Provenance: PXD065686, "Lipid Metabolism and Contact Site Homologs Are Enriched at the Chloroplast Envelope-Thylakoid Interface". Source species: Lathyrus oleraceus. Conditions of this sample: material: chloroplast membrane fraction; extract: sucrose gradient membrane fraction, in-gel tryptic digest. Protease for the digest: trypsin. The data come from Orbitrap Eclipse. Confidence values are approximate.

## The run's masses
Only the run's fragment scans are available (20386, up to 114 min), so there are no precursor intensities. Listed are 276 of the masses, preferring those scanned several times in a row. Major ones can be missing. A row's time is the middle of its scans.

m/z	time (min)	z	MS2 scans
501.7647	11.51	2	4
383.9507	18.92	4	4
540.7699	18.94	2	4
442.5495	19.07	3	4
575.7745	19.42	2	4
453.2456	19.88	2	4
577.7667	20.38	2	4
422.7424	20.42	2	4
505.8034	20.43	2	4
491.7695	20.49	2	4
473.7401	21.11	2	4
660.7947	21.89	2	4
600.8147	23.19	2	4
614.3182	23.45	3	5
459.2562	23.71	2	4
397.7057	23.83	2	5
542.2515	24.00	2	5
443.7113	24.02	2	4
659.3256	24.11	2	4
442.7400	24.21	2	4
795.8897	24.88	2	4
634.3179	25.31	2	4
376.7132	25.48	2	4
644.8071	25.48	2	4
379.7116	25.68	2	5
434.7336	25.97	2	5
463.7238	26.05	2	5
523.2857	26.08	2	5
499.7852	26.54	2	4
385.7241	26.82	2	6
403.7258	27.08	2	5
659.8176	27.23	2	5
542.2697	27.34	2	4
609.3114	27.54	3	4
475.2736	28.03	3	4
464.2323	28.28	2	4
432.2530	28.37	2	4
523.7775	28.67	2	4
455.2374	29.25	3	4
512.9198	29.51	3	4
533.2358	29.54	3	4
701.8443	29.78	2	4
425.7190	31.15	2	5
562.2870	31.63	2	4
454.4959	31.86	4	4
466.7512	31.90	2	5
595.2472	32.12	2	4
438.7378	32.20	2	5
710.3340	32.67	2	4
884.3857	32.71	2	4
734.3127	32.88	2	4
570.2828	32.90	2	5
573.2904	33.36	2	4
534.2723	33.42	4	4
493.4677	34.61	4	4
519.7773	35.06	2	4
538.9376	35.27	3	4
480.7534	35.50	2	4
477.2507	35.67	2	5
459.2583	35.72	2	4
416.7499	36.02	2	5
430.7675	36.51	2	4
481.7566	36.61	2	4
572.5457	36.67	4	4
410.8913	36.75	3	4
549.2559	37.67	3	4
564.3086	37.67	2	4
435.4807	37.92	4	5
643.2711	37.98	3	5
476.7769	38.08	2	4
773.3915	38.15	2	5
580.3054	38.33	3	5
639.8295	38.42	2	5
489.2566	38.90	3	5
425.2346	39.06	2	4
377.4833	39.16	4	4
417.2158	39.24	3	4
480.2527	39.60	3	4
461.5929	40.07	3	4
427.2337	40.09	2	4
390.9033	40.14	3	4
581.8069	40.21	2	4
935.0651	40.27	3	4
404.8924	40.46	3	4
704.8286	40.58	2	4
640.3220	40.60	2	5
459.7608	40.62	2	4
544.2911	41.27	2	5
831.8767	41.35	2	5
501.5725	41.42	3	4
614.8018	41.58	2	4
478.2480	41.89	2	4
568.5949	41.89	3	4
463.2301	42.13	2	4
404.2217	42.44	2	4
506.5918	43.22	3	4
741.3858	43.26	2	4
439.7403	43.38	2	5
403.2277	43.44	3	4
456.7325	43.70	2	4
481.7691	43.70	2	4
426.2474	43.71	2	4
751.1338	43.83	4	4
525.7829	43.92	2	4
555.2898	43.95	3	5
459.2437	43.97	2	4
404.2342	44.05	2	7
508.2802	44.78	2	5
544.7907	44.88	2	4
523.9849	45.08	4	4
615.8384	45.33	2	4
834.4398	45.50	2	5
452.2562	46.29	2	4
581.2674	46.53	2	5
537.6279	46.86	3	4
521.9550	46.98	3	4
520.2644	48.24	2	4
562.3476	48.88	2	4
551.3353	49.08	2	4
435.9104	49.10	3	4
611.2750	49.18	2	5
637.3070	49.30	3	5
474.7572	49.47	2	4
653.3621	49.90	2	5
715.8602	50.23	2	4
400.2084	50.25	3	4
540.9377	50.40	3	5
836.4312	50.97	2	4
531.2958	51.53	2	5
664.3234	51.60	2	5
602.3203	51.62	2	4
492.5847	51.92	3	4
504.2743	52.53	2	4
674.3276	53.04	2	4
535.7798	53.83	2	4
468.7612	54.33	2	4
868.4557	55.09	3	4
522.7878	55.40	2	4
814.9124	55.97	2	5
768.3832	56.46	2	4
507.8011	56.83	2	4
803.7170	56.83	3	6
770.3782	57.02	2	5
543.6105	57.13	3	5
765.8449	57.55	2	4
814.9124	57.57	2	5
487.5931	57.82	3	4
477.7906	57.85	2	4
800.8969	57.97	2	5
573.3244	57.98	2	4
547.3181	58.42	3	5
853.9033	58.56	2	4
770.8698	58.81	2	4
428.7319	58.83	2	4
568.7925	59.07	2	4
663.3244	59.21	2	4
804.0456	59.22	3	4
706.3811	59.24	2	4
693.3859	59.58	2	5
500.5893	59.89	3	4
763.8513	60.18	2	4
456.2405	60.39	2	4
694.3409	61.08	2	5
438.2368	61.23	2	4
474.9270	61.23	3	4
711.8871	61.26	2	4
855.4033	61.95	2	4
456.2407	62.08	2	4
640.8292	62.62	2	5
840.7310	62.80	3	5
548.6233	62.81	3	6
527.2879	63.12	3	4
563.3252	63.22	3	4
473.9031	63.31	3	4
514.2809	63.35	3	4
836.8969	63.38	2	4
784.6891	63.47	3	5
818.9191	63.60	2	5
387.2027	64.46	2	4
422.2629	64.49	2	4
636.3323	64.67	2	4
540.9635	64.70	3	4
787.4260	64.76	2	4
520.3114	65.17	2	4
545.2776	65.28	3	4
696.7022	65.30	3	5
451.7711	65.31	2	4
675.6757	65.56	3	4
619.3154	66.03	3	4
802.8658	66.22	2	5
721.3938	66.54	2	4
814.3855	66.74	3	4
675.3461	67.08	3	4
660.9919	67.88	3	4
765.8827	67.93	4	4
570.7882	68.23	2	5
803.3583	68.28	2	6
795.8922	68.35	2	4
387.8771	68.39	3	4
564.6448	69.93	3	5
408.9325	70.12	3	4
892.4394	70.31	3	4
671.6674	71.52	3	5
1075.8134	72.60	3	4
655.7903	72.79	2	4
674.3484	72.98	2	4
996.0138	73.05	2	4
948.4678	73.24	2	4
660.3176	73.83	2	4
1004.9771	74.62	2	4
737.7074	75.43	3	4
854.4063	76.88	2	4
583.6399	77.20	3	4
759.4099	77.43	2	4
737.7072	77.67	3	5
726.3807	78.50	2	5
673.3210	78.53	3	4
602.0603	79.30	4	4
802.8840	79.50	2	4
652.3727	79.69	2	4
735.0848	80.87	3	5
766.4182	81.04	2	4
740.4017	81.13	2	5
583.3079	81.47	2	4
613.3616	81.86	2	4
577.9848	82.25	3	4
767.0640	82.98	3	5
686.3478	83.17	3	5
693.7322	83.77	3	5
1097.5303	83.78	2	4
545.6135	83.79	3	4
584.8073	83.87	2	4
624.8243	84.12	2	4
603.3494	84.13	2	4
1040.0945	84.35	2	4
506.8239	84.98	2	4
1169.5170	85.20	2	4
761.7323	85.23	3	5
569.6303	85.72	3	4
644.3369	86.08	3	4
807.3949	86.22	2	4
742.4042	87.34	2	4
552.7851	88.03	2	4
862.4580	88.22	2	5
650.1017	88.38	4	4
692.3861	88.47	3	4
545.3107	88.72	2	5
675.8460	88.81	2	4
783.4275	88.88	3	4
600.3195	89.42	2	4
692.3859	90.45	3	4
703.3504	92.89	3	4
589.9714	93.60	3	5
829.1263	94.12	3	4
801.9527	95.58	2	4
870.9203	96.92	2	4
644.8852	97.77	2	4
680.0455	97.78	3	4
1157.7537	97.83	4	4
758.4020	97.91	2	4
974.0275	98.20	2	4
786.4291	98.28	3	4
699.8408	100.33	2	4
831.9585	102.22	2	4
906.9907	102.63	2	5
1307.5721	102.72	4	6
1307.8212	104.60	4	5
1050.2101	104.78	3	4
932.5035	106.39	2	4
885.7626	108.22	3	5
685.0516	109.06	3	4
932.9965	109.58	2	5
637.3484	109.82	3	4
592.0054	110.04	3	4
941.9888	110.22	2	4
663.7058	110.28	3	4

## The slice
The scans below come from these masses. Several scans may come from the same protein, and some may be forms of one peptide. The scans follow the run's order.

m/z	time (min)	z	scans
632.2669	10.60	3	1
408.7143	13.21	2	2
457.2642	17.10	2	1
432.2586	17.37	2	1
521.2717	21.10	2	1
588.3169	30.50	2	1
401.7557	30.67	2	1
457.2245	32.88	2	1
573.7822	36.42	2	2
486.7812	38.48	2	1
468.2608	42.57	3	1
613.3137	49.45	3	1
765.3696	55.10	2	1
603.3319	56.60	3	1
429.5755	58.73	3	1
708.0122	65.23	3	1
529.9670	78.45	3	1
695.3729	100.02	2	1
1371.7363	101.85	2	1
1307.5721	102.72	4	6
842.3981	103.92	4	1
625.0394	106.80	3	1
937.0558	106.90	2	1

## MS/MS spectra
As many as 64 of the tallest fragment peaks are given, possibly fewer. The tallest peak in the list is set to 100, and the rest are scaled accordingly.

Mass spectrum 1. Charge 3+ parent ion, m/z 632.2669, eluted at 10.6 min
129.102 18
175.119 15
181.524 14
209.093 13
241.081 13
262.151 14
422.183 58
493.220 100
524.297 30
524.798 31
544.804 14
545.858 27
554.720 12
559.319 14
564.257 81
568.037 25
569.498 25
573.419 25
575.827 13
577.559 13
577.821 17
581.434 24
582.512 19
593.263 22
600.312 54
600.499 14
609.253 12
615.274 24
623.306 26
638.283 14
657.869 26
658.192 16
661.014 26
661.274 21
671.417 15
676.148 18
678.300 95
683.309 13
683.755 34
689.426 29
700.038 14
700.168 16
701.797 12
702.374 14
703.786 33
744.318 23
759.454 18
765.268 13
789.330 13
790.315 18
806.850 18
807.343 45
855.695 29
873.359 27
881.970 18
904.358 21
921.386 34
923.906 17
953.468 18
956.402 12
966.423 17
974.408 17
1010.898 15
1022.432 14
What each peak is:
  175.119 y(1)
  262.151 y(2)
  422.183 y(3)
  493.220 y(4)
  564.257 y(5)
  678.300 y(6)
  807.343 y(7)
  921.386 y(8)
  1022.432 y(9)
  615.274 b(5)
  744.318 b(6)
  873.359 b(7)
  974.408 b(8)
  609.253 b(10)²⁺
  701.797 b(12)²⁺
  661.274 y(6)-NH3
  789.330 y(7)-H2O
  790.315 y(7)-NH3
  904.358 y(8)-NH3
  956.402 b(8)-H2O
Call: NKDQEEETNENAAC[Carbamidomethyl]SR, 98%
From: Uncharacterized protein (KIW84_013911, A0A9D5BLN9)

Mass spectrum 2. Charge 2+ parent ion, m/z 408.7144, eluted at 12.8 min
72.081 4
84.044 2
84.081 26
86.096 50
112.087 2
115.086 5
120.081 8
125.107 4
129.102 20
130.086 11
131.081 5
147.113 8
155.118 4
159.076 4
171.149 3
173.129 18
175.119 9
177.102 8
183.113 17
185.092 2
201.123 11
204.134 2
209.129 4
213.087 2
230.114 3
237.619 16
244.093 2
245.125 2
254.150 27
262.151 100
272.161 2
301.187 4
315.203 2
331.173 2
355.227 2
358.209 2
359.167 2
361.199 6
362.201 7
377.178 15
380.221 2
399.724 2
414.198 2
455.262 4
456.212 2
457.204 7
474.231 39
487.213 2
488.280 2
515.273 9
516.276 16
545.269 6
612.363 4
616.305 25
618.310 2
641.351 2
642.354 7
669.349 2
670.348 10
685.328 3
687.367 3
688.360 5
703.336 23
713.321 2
What each peak is: -
Call: no peptide assigned
Several fragments fit a peptide of similar m/z: GFRPGPGK (2+, m/z 408.23): y(1) 147.113, y(2) 204.134, y(3) 301.187, y(4) 358.209, b(3) 361.199, y(5) 455.262, b(5) 515.273, b(7) 669.349

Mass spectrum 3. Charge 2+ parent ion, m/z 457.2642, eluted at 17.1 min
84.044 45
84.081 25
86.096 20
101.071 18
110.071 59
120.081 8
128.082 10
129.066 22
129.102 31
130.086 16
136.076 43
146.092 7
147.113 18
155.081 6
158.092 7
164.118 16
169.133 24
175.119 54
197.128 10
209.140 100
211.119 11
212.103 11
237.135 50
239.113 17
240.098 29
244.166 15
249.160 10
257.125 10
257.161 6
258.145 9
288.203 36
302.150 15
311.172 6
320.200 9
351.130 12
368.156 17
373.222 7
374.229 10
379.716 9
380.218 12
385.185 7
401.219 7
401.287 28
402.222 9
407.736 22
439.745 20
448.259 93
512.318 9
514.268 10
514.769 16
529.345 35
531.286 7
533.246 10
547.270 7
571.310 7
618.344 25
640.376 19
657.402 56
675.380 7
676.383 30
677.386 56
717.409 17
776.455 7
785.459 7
What each peak is:
  175.119 y(1)
  288.203 y(2)
  401.287 y(3)
  529.345 y(4)
  657.402 y(5)
  785.459 y(6)
  257.125 b(2)
  385.185 b(3)
  158.092 y(1)-NH3
  512.318 y(4)-NH3
  640.376 y(5)-NH3
  239.113 b(2)-H2O
  240.098 b(2)-NH3
  368.156 b(3)-NH3
  101.071 a(1)
  448.259 precursor-H2O²⁺
  84.044 immonium Q-NH3
  86.096 immonium L/I
Call: QQQQLLR, 99%
From: Mitochondrial Rho GTPase (KIW84_061693, A0A9D4W4X0)

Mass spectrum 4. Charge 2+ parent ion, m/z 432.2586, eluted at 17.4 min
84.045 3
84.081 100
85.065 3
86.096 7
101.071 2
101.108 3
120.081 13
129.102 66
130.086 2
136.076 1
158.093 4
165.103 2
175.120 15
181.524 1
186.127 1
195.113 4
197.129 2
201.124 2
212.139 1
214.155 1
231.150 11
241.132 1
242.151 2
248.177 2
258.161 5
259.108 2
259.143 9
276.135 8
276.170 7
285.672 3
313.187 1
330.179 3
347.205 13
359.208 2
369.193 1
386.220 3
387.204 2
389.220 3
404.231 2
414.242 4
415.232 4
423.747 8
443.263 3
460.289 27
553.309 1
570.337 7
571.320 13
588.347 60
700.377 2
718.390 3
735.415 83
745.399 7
What each peak is:
  175.120 y(1)
  347.205 y(3)
  460.289 y(4)
  735.415 y(6)
  276.170 b(2)
  404.231 b(3)
  588.347 b(5)
  158.093 y(1)-NH3
  330.179 y(3)-NH3
  443.263 y(4)-NH3
  718.390 y(6)-NH3
  359.208 y(6)-H2O²⁺
  258.161 b(2)-H2O
  259.143 b(2)-NH3
  386.220 b(3)-H2O
  387.204 b(3)-NH3
  570.337 b(5)-H2O
  571.320 b(5)-NH3
  285.672 b(5)-H2O²⁺
  101.108 a(1)
  248.177 a(2)
  423.747 precursor-NH3²⁺
  214.155 QL-CO internal
  242.151 QL internal
  276.135 FQ internal
  313.187 QLA internal
  389.220 FQL internal
  84.045 immonium Q-NH3
  84.081 immonium K-NH3
  86.096 immonium L/I
  101.071 immonium Q
  120.081 immonium F
Call: KFQLATR, 99%
From: Geranylgeranyl diphosphate reductase, chloroplastic (KIW84_041657, A0A9D4XD85)

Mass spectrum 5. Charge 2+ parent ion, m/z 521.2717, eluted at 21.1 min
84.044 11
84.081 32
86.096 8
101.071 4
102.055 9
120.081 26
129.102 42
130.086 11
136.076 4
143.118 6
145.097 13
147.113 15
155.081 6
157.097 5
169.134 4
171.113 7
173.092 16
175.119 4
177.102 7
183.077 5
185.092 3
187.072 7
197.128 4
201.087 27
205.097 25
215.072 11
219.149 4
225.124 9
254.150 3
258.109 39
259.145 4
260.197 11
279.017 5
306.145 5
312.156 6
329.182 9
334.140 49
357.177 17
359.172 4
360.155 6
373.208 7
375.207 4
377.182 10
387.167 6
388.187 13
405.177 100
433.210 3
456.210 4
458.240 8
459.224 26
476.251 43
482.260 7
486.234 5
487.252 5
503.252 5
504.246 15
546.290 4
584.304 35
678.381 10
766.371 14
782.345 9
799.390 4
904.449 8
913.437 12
What each peak is:
  147.113 y(1)
  260.197 y(2)
  546.290 y(5)
  766.371 y(7)
  913.437 y(8)
  782.345 b(7)
  129.102 y(1)-H2O
  130.086 y(1)-NH3
  259.145 b(2)-NH3
  84.081 immonium K-NH3
  86.096 immonium L/I
  120.081 immonium F
  136.076 immonium Y
Call: KFGYGNDLK, 90%
From: Mitochondrial Rho GTPase (KIW84_061693, A0A9D4W4X0)

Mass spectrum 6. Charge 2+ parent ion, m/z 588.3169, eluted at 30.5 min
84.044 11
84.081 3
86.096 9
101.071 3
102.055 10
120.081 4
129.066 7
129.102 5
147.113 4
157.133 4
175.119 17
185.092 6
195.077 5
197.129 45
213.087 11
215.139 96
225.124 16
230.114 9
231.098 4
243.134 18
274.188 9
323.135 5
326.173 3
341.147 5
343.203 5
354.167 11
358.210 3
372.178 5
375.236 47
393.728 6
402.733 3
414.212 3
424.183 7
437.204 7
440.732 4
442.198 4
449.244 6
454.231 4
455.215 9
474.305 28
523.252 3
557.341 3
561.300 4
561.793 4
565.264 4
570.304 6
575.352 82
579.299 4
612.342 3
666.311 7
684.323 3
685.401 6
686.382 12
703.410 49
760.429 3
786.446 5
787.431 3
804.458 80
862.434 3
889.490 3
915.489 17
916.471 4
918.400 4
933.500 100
What each peak is:
  175.119 y(1)
  274.188 y(2)
  375.236 y(3)
  474.305 y(4)
  575.352 y(5)
  703.410 y(6)
  804.458 y(7)
  402.733 y(7)²⁺
  933.500 y(8)
  243.134 b(2)
  372.178 b(3)
  358.210 y(3)-NH3
  557.341 y(5)-H2O
  685.401 y(6)-H2O
  686.382 y(6)-NH3
  343.203 y(6)-H2O²⁺
  786.446 y(7)-H2O
  787.431 y(7)-NH3
  393.728 y(7)-H2O²⁺
  915.489 y(8)-H2O
  916.471 y(8)-NH3
  225.124 b(2)-H2O
  354.167 b(3)-H2O
  455.215 b(4)-H2O
  684.323 b(6)-H2O
  102.055 a(1)
  215.139 a(2)
  213.087 ET-H2O internal
  230.114 TQ internal
  231.098 ET internal
  84.044 immonium E-H2O
  86.096 immonium L/I
  101.071 immonium Q
Call: EIETQTVTVR, 99%
From: threonine--tRNA ligase (KIW84_053043, A0A9D5AG57)

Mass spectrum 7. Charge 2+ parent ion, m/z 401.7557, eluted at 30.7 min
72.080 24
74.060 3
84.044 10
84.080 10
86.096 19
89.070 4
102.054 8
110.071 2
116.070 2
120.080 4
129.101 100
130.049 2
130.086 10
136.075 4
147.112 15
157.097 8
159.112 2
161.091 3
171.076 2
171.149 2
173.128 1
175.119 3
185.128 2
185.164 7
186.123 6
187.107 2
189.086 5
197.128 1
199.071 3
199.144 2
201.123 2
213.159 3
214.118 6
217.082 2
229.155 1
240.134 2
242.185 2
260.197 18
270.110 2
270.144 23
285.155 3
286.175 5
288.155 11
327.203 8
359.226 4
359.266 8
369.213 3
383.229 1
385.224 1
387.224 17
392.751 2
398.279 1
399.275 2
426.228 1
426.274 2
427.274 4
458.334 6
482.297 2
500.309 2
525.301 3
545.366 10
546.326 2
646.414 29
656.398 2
What each peak is:
  147.112 y(1)
  260.197 y(2)
  359.266 y(3)
  458.334 y(4)
  545.366 y(5)
  646.414 y(6)
  157.097 b(2)
  656.398 b(7)
  130.086 y(1)-NH3
  242.185 y(2)-H2O
  240.134 b(3)-H2O
  525.301 b(6)-H2O
  129.101 a(2)
  392.751 precursor-H2O²⁺
  159.112 SV-CO internal
  161.091 TS-CO internal
  171.076 TS-H2O internal
  171.149 VV-CO internal
  173.128 VT-CO internal
  185.164 VI-CO internal
  187.107 SV internal
  189.086 TS internal
  199.144 VV internal
  201.123 VT internal
  213.159 VI internal
  270.144 VTS-H2O internal
  286.175 SVV internal
  288.155 VTS internal
  387.224 VTSV internal
  72.080 immonium V
  74.060 immonium T
  84.080 immonium K-NH3
  86.096 immonium L/I
Call: GVTSVVIK, 99%
From: Ferredoxin-thioredoxin reductase catalytic chain, chloroplastic (KIW84_012038, A0A9D5GW39)

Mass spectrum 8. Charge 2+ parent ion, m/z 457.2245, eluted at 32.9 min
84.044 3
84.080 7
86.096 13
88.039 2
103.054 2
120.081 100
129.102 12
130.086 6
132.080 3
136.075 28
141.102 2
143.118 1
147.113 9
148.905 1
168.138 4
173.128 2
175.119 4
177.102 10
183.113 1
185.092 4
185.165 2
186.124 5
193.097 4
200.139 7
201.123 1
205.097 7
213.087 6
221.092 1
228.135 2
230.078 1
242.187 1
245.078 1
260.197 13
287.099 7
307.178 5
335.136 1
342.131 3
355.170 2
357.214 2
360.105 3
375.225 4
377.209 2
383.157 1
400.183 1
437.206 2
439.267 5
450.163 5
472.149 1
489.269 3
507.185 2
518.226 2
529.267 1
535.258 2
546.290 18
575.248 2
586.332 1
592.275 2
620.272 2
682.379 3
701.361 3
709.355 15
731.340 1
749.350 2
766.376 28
Against scan 5, the neutral mass is about 128.09 Da lighter. Shared peaks include scan 5's y(1), y(2), y(5) and y(7).
What each peak is:
  147.113 y(1)
  260.197 y(2)
  375.225 y(3)
  489.269 y(4)
  546.290 y(5)
  709.355 y(6)
  766.376 y(7)
  205.097 b(2)
  129.102 y(1)-H2O
  130.086 y(1)-NH3
  242.187 y(2)-H2O
  357.214 y(3)-H2O
  529.267 y(5)-NH3
  749.350 y(7)-NH3
  177.102 a(2)
  193.097 GY-CO internal
  221.092 GY internal
  230.078 ND internal
  287.099 GND internal
  335.136 YGN internal
  400.183 GNDL internal
  450.163 YGND internal
  84.080 immonium K-NH3
  86.096 immonium L/I
  88.039 immonium D
  120.081 immonium F
  136.075 immonium Y
Call: FGYGNDLK, 99%
From: Mitochondrial Rho GTPase (KIW84_061693, A0A9D4W4X0)

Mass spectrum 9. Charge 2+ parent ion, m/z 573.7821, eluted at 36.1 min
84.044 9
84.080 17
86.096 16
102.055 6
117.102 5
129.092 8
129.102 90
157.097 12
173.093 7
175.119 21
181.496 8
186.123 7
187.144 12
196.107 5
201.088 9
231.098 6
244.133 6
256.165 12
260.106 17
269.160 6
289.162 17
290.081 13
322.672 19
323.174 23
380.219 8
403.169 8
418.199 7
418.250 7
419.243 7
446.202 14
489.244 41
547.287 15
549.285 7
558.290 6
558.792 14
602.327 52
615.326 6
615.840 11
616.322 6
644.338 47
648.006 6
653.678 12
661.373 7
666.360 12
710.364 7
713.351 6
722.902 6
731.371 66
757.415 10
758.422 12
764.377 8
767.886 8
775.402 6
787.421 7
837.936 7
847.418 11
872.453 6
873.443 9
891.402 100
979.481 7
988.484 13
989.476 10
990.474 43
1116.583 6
What each peak is: -
Call: no confident match

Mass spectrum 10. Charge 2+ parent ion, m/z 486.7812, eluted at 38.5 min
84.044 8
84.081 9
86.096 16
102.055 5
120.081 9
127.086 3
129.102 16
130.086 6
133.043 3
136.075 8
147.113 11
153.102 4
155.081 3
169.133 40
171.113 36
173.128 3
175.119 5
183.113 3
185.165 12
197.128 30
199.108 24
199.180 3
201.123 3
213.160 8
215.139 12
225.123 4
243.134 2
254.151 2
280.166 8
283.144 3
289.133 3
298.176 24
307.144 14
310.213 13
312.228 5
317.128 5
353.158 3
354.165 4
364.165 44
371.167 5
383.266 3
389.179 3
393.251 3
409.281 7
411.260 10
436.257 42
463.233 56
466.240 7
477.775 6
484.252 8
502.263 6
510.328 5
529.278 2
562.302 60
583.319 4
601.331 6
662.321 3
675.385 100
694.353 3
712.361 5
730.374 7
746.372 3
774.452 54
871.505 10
What each peak is:
  147.113 y(1)
  307.144 y(2)
  364.165 y(3)
  463.233 y(4)
  562.302 y(5)
  675.385 y(6)
  774.452 y(7)
  871.505 y(8)
  436.257 y(8)²⁺
  199.108 b(2)
  298.176 b(3)
  411.260 b(4)
  510.328 b(5)
  129.102 y(1)-H2O
  130.086 y(1)-NH3
  289.133 y(2)-H2O
  280.166 b(3)-H2O
  393.251 b(4)-H2O
  171.113 a(2)
  383.266 a(4)
  477.775 precursor-H2O²⁺
  169.133 PV-CO internal
  185.165 VL-CO internal
  197.128 PV internal
  213.160 VL internal
  310.213 PVL internal
  312.228 VLV internal
  317.128 VGC[Carbamidomethyl] internal
  409.281 PVLV internal
  84.081 immonium K-NH3
  86.096 immonium L/I
  133.043 immonium C(cam)
Call: TPVLVVGC[Carbamidomethyl]K, 99%
From: Mitochondrial Rho GTPase (KIW84_061693, A0A9D4W4X0)

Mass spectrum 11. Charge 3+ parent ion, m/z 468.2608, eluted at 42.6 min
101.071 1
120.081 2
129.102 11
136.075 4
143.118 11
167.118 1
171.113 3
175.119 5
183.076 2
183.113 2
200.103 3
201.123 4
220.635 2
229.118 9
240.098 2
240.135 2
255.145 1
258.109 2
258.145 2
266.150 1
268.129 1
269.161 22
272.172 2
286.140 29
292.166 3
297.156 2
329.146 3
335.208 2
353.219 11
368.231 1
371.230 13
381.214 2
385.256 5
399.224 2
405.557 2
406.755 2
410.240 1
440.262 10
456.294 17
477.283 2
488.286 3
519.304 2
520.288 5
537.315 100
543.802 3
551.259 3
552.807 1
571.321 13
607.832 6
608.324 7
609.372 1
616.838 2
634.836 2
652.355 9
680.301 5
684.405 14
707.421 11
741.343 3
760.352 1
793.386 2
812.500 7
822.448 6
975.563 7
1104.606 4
What each peak is:
  175.119 y(1)
  385.256 y(3)
  456.294 y(4)
  571.321 y(5)
  684.405 y(6)
  812.500 y(7)
  406.755 y(7)²⁺
  975.563 y(8)
  488.286 y(8)²⁺
  1104.606 y(9)
  552.807 y(9)²⁺
  616.838 y(10)²⁺
  652.355 y(11)²⁺
  171.113 b(2)
  368.231 y(3)-NH3
  543.802 y(9)-H2O²⁺
  607.832 y(10)-H2O²⁺
  608.324 y(10)-NH3²⁺
  143.118 a(2)
  329.146 AQE internal
  101.071 immonium Q
  136.075 immonium Y
Call: VAQEYKIDAPIR, 98%
From: Mitochondrial Rho GTPase (KIW84_061693, A0A9D4W4X0)

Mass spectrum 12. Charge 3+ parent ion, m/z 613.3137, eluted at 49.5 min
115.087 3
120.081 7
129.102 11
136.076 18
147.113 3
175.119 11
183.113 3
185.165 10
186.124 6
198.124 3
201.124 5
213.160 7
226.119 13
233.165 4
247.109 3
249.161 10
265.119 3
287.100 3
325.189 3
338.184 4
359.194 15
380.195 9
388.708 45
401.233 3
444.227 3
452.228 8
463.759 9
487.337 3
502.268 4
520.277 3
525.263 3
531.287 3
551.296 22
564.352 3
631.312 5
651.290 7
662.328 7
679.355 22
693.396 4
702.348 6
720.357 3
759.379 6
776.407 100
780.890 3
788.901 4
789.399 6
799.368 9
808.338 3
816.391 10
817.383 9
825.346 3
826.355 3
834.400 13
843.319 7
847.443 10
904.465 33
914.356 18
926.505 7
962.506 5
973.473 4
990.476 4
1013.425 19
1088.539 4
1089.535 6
What each peak is: -
Call: no reliable match
Several fragments fit a peptide of similar m/z: EYKVEANVGAPQVNYR (3+, m/z 612.98): y(1) 175.119, y(2) 338.184, y(3) 452.228, b(4) 520.277, y(4) 551.296, y(5) 679.355, b(6) 720.357, y(6) 776.407, b(7) 834.400, y(7) 847.443, y(8) 904.465

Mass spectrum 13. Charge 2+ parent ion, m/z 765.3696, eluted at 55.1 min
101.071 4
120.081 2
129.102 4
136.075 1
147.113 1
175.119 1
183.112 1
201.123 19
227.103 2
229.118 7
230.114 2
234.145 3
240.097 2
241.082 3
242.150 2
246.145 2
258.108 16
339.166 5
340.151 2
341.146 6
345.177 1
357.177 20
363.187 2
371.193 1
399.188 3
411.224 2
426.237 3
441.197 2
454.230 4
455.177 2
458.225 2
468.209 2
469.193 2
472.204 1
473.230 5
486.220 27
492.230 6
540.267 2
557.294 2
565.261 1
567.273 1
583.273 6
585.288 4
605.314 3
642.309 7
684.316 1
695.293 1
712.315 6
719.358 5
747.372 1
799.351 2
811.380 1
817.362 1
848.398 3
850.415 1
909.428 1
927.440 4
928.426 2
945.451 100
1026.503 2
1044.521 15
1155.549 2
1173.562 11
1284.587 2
What each peak is:
  147.113 y(1)
  234.145 y(2)
  363.187 y(3)
  492.230 y(4)
  605.314 y(5)
  719.358 y(6)
  848.398 y(7)
  945.451 y(8)
  473.230 y(8)²⁺
  1044.521 y(9)
  1173.562 y(10)
  229.118 b(2)
  357.177 b(3)
  486.220 b(4)
  585.288 b(5)
  811.380 b(7)
  129.102 y(1)-H2O
  345.177 y(3)-H2O
  927.440 y(8)-H2O
  928.426 y(8)-NH3
  1026.503 y(9)-H2O
  1155.549 y(10)-H2O
  1284.587 y(11)-NH3
  642.309 y(11)-H2O²⁺
  339.166 b(3)-H2O
  340.151 b(3)-NH3
  468.209 b(4)-H2O
  469.193 b(4)-NH3
  567.273 b(5)-H2O
  201.123 a(2)
  458.225 a(4)
  557.294 a(5)
  227.103 PE internal
  230.114 QE-CO internal
  240.097 QE-H2O internal
  242.150 LQ internal
  258.108 QE internal
  341.146 PEN internal
  371.193 LQE internal
  454.230 QEVP internal
  583.273 PENIE internal
  712.315 PENIEE internal
  101.071 immonium Q
Call: DLQEVPENIEESK, 99%
From: Uncharacterized protein (KIW84_013911, A0A9D5BLN9)

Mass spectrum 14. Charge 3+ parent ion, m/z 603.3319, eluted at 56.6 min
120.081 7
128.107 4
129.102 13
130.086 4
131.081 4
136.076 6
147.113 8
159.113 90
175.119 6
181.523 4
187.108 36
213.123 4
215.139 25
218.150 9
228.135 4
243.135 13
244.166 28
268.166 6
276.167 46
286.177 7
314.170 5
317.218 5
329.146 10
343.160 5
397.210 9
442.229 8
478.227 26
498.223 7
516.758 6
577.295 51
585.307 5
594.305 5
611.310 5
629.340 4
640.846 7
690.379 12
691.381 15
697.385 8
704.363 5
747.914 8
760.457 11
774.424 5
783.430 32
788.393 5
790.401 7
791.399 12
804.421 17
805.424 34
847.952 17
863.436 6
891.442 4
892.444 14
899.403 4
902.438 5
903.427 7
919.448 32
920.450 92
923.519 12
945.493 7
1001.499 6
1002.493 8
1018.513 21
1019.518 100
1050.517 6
What each peak is:
  147.113 y(1)
  218.150 y(2)
  317.218 y(3)
  159.113 y(3)²⁺
  760.457 y(8)
  923.519 y(9)
  640.846 y(12)²⁺
  697.385 y(13)²⁺
  747.914 y(14)²⁺
  783.430 y(15)²⁺
  847.952 y(16)²⁺
  243.135 b(2)
  314.170 b(3)
  129.102 y(1)-H2O
  130.086 y(1)-NH3
  774.424 y(15)-H2O²⁺
  397.210 b(4)-H2O
  594.305 b(11)-NH3²⁺
  215.139 a(2)
  286.177 a(3)
  343.160 LND internal
  136.076 immonium Y
Call: LEATLNDKYGVSTVVAK, 99%
From: GPI inositol-deacylase (KIW84_050019, A0A9D4WHG6)

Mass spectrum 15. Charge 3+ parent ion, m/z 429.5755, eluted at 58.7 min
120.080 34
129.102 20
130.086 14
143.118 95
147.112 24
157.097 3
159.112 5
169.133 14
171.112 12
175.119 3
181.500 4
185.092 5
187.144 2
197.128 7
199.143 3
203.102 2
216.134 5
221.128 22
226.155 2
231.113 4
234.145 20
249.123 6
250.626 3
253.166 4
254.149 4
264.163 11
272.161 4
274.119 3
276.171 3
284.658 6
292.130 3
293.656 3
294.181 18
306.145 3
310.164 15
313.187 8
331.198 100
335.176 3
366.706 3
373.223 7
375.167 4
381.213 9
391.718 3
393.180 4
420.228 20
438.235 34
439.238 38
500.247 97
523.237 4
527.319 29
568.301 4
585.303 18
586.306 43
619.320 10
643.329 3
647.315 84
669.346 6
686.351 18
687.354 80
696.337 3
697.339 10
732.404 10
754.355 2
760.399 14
What each peak is:
  147.112 y(1)
  234.145 y(2)
  331.198 y(3)
  527.319 y(5)
  264.163 y(5)²⁺
  500.247 b(4)
  250.626 b(4)²⁺
  647.315 b(5)
  760.399 b(6)
  129.102 y(1)-H2O
  130.086 y(1)-NH3
  216.134 y(2)-H2O
  313.187 y(3)-H2O
  157.097 y(3)-H2O²⁺
  253.166 b(2)-NH3
  420.228 b(7)-H2O²⁺
  619.320 a(5)
  732.404 a(6)
  169.133 PV-CO internal
  185.092 PS internal
  197.128 PV internal
  120.080 immonium F
Call: LRDDFLPVPSK, 99%
From: Mitochondrial Rho GTPase (KIW84_061693, A0A9D4W4X0)
Further peaks fit a co-eluting peptide: GLTFGSFK (2+, m/z 428.73): b(2) 171.112, b(3) 272.161, y(2) 294.181, y(3) 381.213, y(4) 438.235, y(5) 585.303, y(6) 686.351

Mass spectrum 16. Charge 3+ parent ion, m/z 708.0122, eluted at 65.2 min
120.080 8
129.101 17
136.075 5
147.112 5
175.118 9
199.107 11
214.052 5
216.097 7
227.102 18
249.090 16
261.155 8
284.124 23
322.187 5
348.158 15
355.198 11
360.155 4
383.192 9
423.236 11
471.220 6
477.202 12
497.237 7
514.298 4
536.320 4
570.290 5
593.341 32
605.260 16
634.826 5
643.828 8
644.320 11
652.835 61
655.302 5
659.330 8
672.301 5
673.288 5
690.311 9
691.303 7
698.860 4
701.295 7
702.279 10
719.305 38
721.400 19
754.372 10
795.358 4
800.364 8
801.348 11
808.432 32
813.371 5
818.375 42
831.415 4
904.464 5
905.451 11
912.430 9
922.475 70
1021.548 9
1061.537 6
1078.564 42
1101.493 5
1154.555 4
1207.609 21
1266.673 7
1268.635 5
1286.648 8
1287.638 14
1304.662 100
What each peak is:
  175.118 y(1)
  322.187 y(2)
  423.236 y(3)
  536.320 y(4)
  593.341 y(5)
  721.400 y(6)
  808.432 y(7)
  922.475 y(8)
  1021.548 y(9)
  1078.564 y(10)
  1207.609 y(11)
  1304.662 y(12)
  652.835 y(12)²⁺
  249.090 b(2)
  348.158 b(3)
  477.202 b(4)
  605.260 b(5)
  719.305 b(6)
  818.375 b(7)
  1101.493 b(10)
  904.464 y(8)-H2O
  905.451 y(8)-NH3
  1061.537 y(10)-NH3
  1286.648 y(12)-H2O
  1287.638 y(12)-NH3
  643.828 y(12)-H2O²⁺
  644.320 y(12)-NH3²⁺
  655.302 b(6)-CH4SO
  701.295 b(6)-H2O
  702.279 b(6)-NH3
  754.372 b(7)-CH4SO
  800.364 b(7)-H2O
  801.348 b(7)-NH3
  199.107 PE-CO internal
  216.097 SQ internal
  227.102 PE internal
  284.124 PEG internal
  383.192 VPEG internal
  471.220 VEQN internal
  497.237 PEGVN internal
  120.080 immonium F
Call: TM[Oxidation]VEQNVPEGVNSQGLTFR, 99%
From: Mitochondrial Rho GTPase (KIW84_061693, A0A9D4W4X0)

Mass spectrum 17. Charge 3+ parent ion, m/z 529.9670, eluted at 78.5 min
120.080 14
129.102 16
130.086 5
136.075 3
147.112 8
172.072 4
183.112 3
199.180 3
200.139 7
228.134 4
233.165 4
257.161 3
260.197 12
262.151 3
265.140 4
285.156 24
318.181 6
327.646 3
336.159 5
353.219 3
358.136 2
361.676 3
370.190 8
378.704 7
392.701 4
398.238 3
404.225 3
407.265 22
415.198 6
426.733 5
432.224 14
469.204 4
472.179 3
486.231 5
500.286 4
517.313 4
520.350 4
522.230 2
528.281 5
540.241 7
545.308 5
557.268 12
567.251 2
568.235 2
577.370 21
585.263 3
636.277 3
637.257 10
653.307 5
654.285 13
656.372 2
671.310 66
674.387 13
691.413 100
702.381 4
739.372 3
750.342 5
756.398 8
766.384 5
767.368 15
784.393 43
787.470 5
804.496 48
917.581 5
What each peak is:
  147.112 y(1)
  260.197 y(2)
  407.265 y(3)
  520.350 y(4)
  577.370 y(5)
  691.413 y(6)
  804.496 y(7)
  917.581 y(8)
  200.139 b(2)
  486.231 b(5)
  557.268 b(6)
  671.310 b(7)
  336.159 b(7)²⁺
  784.393 b(8)
  392.701 b(8)²⁺
  129.102 y(1)-H2O
  130.086 y(1)-NH3
  674.387 y(6)-NH3
  787.470 y(7)-NH3
  183.112 b(2)-NH3
  469.204 b(5)-NH3
  540.241 b(6)-NH3
  654.285 b(7)-NH3
  327.646 b(7)-NH3²⁺
  766.384 b(8)-H2O
  767.368 b(8)-NH3
  756.398 a(8)
  172.072 NG internal
  228.134 NI internal
  285.156 ING internal
  318.181 GLF internal
  358.136 DNGA internal
  398.238 IING internal
  432.224 NGLF internal
  120.080 immonium F
Call: AKDNGANIINGLFLK, 99%
From: Geranylgeranyl diphosphate reductase, chloroplastic (KIW84_041657, A0A9D4XD85)

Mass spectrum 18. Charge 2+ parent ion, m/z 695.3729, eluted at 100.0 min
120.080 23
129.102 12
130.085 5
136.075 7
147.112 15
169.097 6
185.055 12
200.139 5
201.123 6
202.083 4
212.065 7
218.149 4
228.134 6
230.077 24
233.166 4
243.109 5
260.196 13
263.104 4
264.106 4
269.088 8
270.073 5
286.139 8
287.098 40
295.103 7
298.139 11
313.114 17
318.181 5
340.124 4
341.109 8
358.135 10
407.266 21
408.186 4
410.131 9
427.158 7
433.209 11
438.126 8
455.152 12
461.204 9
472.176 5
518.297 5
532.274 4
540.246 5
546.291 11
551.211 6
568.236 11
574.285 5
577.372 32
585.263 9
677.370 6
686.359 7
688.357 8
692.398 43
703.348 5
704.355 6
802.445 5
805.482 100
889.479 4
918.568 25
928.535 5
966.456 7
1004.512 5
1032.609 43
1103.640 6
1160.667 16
Compared with scan 17, this peptide measures about 198.15 Da lighter. Recurring here: scan 17's y(1), y(2), y(3) and y(5).
What each peak is:
  147.112 y(1)
  260.196 y(2)
  407.266 y(3)
  577.372 y(5)
  692.398 y(6)
  805.482 y(7)
  918.568 y(8)
  1032.609 y(9)
  1103.640 y(10)
  1160.667 y(11)
  230.077 b(2)
  287.098 b(3)
  358.135 b(4)
  472.176 b(5)
  585.263 b(6)
  129.102 y(1)-H2O
  130.085 y(1)-NH3
  212.065 b(2)-H2O
  269.088 b(3)-H2O
  270.073 b(3)-NH3
  340.124 b(4)-H2O
  341.109 b(4)-NH3
  455.152 b(5)-NH3
  568.236 b(6)-NH3
  966.456 b(10)-NH3
  202.083 a(2)
  686.359 precursor-H2O²⁺
  200.139 NI-CO internal
  228.134 NI internal
  243.109 NGA internal
  286.139 IN[Deamidated]G internal
  318.181 GLF internal
  433.209 N[Deamidated]GLF internal
  120.080 immonium F
Call: DNGANIIN[Deamidated]GLFLK, 99%
From: Geranylgeranyl diphosphate reductase, chloroplastic (KIW84_041657, A0A9D4XD85)

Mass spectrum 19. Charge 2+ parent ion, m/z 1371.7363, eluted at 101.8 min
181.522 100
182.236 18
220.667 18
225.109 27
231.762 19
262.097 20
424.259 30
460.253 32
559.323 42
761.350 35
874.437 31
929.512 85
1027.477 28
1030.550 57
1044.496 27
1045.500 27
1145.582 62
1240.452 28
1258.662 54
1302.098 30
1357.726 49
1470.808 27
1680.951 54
What each peak is:
  460.253 y(4)
  559.323 y(5)
  929.512 y(9)
  1030.550 y(10)
  1145.582 y(11)
  1258.662 y(12)
  1357.726 y(13)
  1470.808 y(14)
  1680.951 y(16)
  424.259 b(4)
  874.437 b(8)
  1044.496 b(10)-H2O
  1045.500 b(10)-NH3
Call: LPVNSFTDSTPLIVIDTPSSVVQQGK, 90%
From: Mitochondrial Rho GTPase (KIW84_061693, A0A9D4W4X0)

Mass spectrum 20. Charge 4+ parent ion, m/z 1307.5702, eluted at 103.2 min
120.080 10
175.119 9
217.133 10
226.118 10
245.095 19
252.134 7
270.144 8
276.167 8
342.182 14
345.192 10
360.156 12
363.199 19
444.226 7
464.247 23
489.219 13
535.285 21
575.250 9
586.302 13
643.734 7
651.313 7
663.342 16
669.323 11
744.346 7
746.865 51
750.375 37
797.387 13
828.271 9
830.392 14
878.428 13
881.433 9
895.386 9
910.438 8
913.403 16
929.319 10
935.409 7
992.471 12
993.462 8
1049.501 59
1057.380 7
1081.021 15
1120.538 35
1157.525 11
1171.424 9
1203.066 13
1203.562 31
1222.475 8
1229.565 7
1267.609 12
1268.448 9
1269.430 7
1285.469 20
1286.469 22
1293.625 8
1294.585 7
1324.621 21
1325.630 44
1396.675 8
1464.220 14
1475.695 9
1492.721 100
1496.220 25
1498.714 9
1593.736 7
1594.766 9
What each peak is: -
Call: not identified

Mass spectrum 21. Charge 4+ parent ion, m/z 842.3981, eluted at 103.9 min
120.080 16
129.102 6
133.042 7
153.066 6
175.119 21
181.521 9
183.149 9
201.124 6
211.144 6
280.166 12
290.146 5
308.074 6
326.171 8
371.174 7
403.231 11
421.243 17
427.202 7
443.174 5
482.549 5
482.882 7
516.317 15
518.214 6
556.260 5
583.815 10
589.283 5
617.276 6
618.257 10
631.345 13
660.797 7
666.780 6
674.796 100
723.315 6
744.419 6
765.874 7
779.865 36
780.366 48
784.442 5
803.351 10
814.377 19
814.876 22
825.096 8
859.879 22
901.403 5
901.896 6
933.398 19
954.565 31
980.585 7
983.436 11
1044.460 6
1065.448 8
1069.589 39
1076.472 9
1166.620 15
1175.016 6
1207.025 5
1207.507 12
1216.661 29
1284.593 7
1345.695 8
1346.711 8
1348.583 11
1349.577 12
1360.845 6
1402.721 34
What each peak is:
  175.119 y(1)
  290.146 y(2)
  403.231 y(3)
  516.317 y(4)
  631.345 y(5)
  744.419 y(6)
  421.243 y(7)²⁺
  954.565 y(8)
  1069.589 y(9)
  1216.661 y(10)
  1345.695 y(11)
  1402.721 y(12)
  618.257 b(11)²⁺
  1348.583 b(12)
  674.796 b(12)²⁺
  723.315 b(13)²⁺
  482.549 b(13)³⁺
  779.865 b(14)²⁺
  859.879 b(15)²⁺
  933.398 b(16)²⁺
  1207.025 b(21)²⁺
  1284.593 b(12)-CH4SO
  183.149 IP-CO internal
  211.144 IP internal
  308.074 C[Carbamidomethyl]M[Oxidation] internal
  326.171 DLP internal
  371.174 PLC[Carbamidomethyl] internal
  443.174 PC[Carbamidomethyl]GGA internal
  518.214 PLC[Carbamidomethyl]M[Oxidation] internal
  556.260 PC[Carbamidomethyl]GGAI internal
  617.276 PLC[Carbamidomethyl]M[Oxidation]V internal
  120.080 immonium F
  133.042 immonium C(cam)
  482.882 b(13)³⁺ 13C
  780.366 b(14)²⁺ 13C
  1349.577 b(12) 13C
Call: KM[Oxidation]DNC[Carbamidomethyl]KPC[Carbamidomethyl]GGAIPLC[Carbamidomethyl]M[Oxidation]VGEFDLPLDIIDR, 99%
From: Geranylgeranyl diphosphate reductase, chloroplastic (KIW84_041657, A0A9D4XD85)

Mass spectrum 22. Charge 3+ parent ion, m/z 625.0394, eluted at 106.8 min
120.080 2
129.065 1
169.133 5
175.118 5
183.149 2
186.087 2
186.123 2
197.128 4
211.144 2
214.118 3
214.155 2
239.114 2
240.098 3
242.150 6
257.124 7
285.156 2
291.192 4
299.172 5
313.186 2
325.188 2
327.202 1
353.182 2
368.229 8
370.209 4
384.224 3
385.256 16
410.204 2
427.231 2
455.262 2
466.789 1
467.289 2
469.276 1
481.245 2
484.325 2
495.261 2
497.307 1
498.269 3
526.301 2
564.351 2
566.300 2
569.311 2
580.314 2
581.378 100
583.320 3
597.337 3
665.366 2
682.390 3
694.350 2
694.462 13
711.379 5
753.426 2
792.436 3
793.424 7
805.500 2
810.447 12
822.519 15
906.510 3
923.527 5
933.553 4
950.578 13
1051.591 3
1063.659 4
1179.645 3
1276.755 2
What each peak is:
  175.118 y(1)
  385.256 y(3)
  484.325 y(4)
  581.378 y(5)
  291.192 y(5)²⁺
  694.462 y(6)
  822.519 y(7)
  950.578 y(8)
  1063.659 y(9)
  129.065 b(2)
  242.150 b(3)
  299.172 b(4)
  427.231 b(5)
  498.269 b(6)
  597.337 b(7)
  711.379 b(8)
  810.447 b(9)
  923.527 b(10)
  1051.591 b(11)
  1179.645 b(12)
  368.229 y(3)-NH3
  564.351 y(5)-NH3
  805.500 y(7)-NH3
  933.553 y(8)-NH3
  410.204 b(5)-NH3
  481.245 b(6)-NH3
  580.314 b(7)-NH3
  694.350 b(8)-NH3
  792.436 b(9)-H2O
  793.424 b(9)-NH3
  906.510 b(10)-NH3
  214.155 a(3)
  169.133 PV-CO internal
  183.149 LP-CO internal
  186.087 GQ internal
  186.123 VN-CO internal
  197.128 PV internal
  211.144 LP internal
  214.118 VN internal
  257.124 QQ internal
  285.156 AVN internal
  313.186 VNV internal
  327.202 NVL internal
  370.209 LQQ internal
  384.224 AVNV internal
  455.262 NVLQ internal
  469.276 VLQQ internal
Call: GALGQAVNVLQQLPVPLR, 99%
From: Plastid-lipid-associated protein 13 (KIW84_062793, A0A9D4W5Y0)

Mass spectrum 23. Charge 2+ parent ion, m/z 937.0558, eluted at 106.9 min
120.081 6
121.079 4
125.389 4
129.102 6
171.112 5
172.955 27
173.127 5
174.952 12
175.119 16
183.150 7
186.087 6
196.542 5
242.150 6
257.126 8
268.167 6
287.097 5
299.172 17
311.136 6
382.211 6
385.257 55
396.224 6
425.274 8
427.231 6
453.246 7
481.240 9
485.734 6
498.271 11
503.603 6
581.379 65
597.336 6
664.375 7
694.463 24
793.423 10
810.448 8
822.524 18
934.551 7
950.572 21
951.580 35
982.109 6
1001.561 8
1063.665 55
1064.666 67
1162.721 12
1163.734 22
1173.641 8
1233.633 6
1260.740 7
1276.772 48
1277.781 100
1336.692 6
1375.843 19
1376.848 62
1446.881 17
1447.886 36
Same neutral mass as scan 22, in a different charge state and at about the same time. Shared peaks include that scan's b(9), y(1), y(3), y(5), y(6), y(7), y(8) and y(9).
What each peak is:
  175.119 y(1)
  385.257 y(3)
  581.379 y(5)
  694.463 y(6)
  822.524 y(7)
  950.572 y(8)
  1063.665 y(9)
  1276.772 y(11)
  1375.843 y(12)
  1446.881 y(13)
  242.150 b(3)
  299.172 b(4)
  427.231 b(5)
  498.271 b(6)
  597.336 b(7)
  810.448 b(9)
  481.240 b(6)-NH3
  793.423 b(9)-NH3
  171.112 LG internal
  186.087 GQ internal
  257.126 QQ internal
  1064.666 y(9) 13C
Call: GALGQAVNVLQQLPVPLR, 99%
From: Plastid-lipid-associated protein 13 (KIW84_062793, A0A9D4W5Y0)

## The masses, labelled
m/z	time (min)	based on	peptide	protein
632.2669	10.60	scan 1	NKDQEEETNENAAC[Carbamidomethyl]SR	Uncharacterized protein (A0A9D5BLN9)
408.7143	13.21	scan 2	unknown	-
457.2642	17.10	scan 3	QQQQLLR	Mitochondrial Rho GTPase (A0A9D4W4X0)
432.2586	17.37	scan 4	KFQLATR	Geranylgeranyl diphosphate reductase, chloroplastic (A0A9D4XD85)
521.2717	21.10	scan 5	KFGYGNDLK	Mitochondrial Rho GTPase (A0A9D4W4X0)
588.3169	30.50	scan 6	EIETQTVTVR	threonine--tRNA ligase (A0A9D5AG57)
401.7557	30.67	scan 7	GVTSVVIK	Ferredoxin-thioredoxin reductase catalytic chain, chloroplastic (A0A9D5GW39)
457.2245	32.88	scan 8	FGYGNDLK	Mitochondrial Rho GTPase (A0A9D4W4X0)
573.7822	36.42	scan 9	unknown	-
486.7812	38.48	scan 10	TPVLVVGC[Carbamidomethyl]K	Mitochondrial Rho GTPase (A0A9D4W4X0)
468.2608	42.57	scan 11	VAQEYKIDAPIR	Mitochondrial Rho GTPase (A0A9D4W4X0)
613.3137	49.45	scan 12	unknown	-
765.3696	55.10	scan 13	DLQEVPENIEESK	Uncharacterized protein (A0A9D5BLN9)
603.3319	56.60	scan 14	LEATLNDKYGVSTVVAK	GPI inositol-deacylase (A0A9D4WHG6)
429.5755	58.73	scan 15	LRDDFLPVPSK	Mitochondrial Rho GTPase (A0A9D4W4X0)
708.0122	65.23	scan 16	TM[Oxidation]VEQNVPEGVNSQGLTFR	Mitochondrial Rho GTPase (A0A9D4W4X0)
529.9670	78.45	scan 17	AKDNGANIINGLFLK	Geranylgeranyl diphosphate reductase, chloroplastic (A0A9D4XD85)
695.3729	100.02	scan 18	DNGANIIN[Deamidated]GLFLK	Geranylgeranyl diphosphate reductase, chloroplastic (A0A9D4XD85)
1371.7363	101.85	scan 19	LPVNSFTDSTPLIVIDTPSSVVQQGK	Mitochondrial Rho GTPase (A0A9D4W4X0)
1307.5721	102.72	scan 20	unknown	-
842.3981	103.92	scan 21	KM[Oxidation]DNC[Carbamidomethyl]KPC[Carbamidomethyl]GGAIPLC[Carbamidomethyl]M[Oxidation]VGEFDLPLDIIDR	Geranylgeranyl diphosphate reductase, chloroplastic (A0A9D4XD85)
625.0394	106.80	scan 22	GALGQAVNVLQQLPVPLR	Plastid-lipid-associated protein 13 (A0A9D4W5Y0)
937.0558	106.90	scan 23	GALGQAVNVLQQLPVPLR	Plastid-lipid-associated protein 13 (A0A9D4W5Y0)

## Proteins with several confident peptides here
- Scans 1 and 13: 2 peptides of Uncharacterized protein (KIW84_013911, A0A9D5BLN9). These scans cover residues 379-391 and 407-422 of its 575 residues.
- Scans 3, 5, 8, 10, 11, 15, 16 and 19: 8 peptides of Mitochondrial Rho GTPase (KIW84_061693, A0A9D4W4X0). These scans cover residues 51-76, 117-125, 241-259, 283-302, 558-569 and 606-612 of its 640 residues.
- Scans 4, 17, 18 and 21: 4 peptides of Geranylgeranyl diphosphate reductase, chloroplastic (KIW84_041657, A0A9D4XD85). These scans cover residues 82-110, 153-167 and 284-290 of its 462 residues.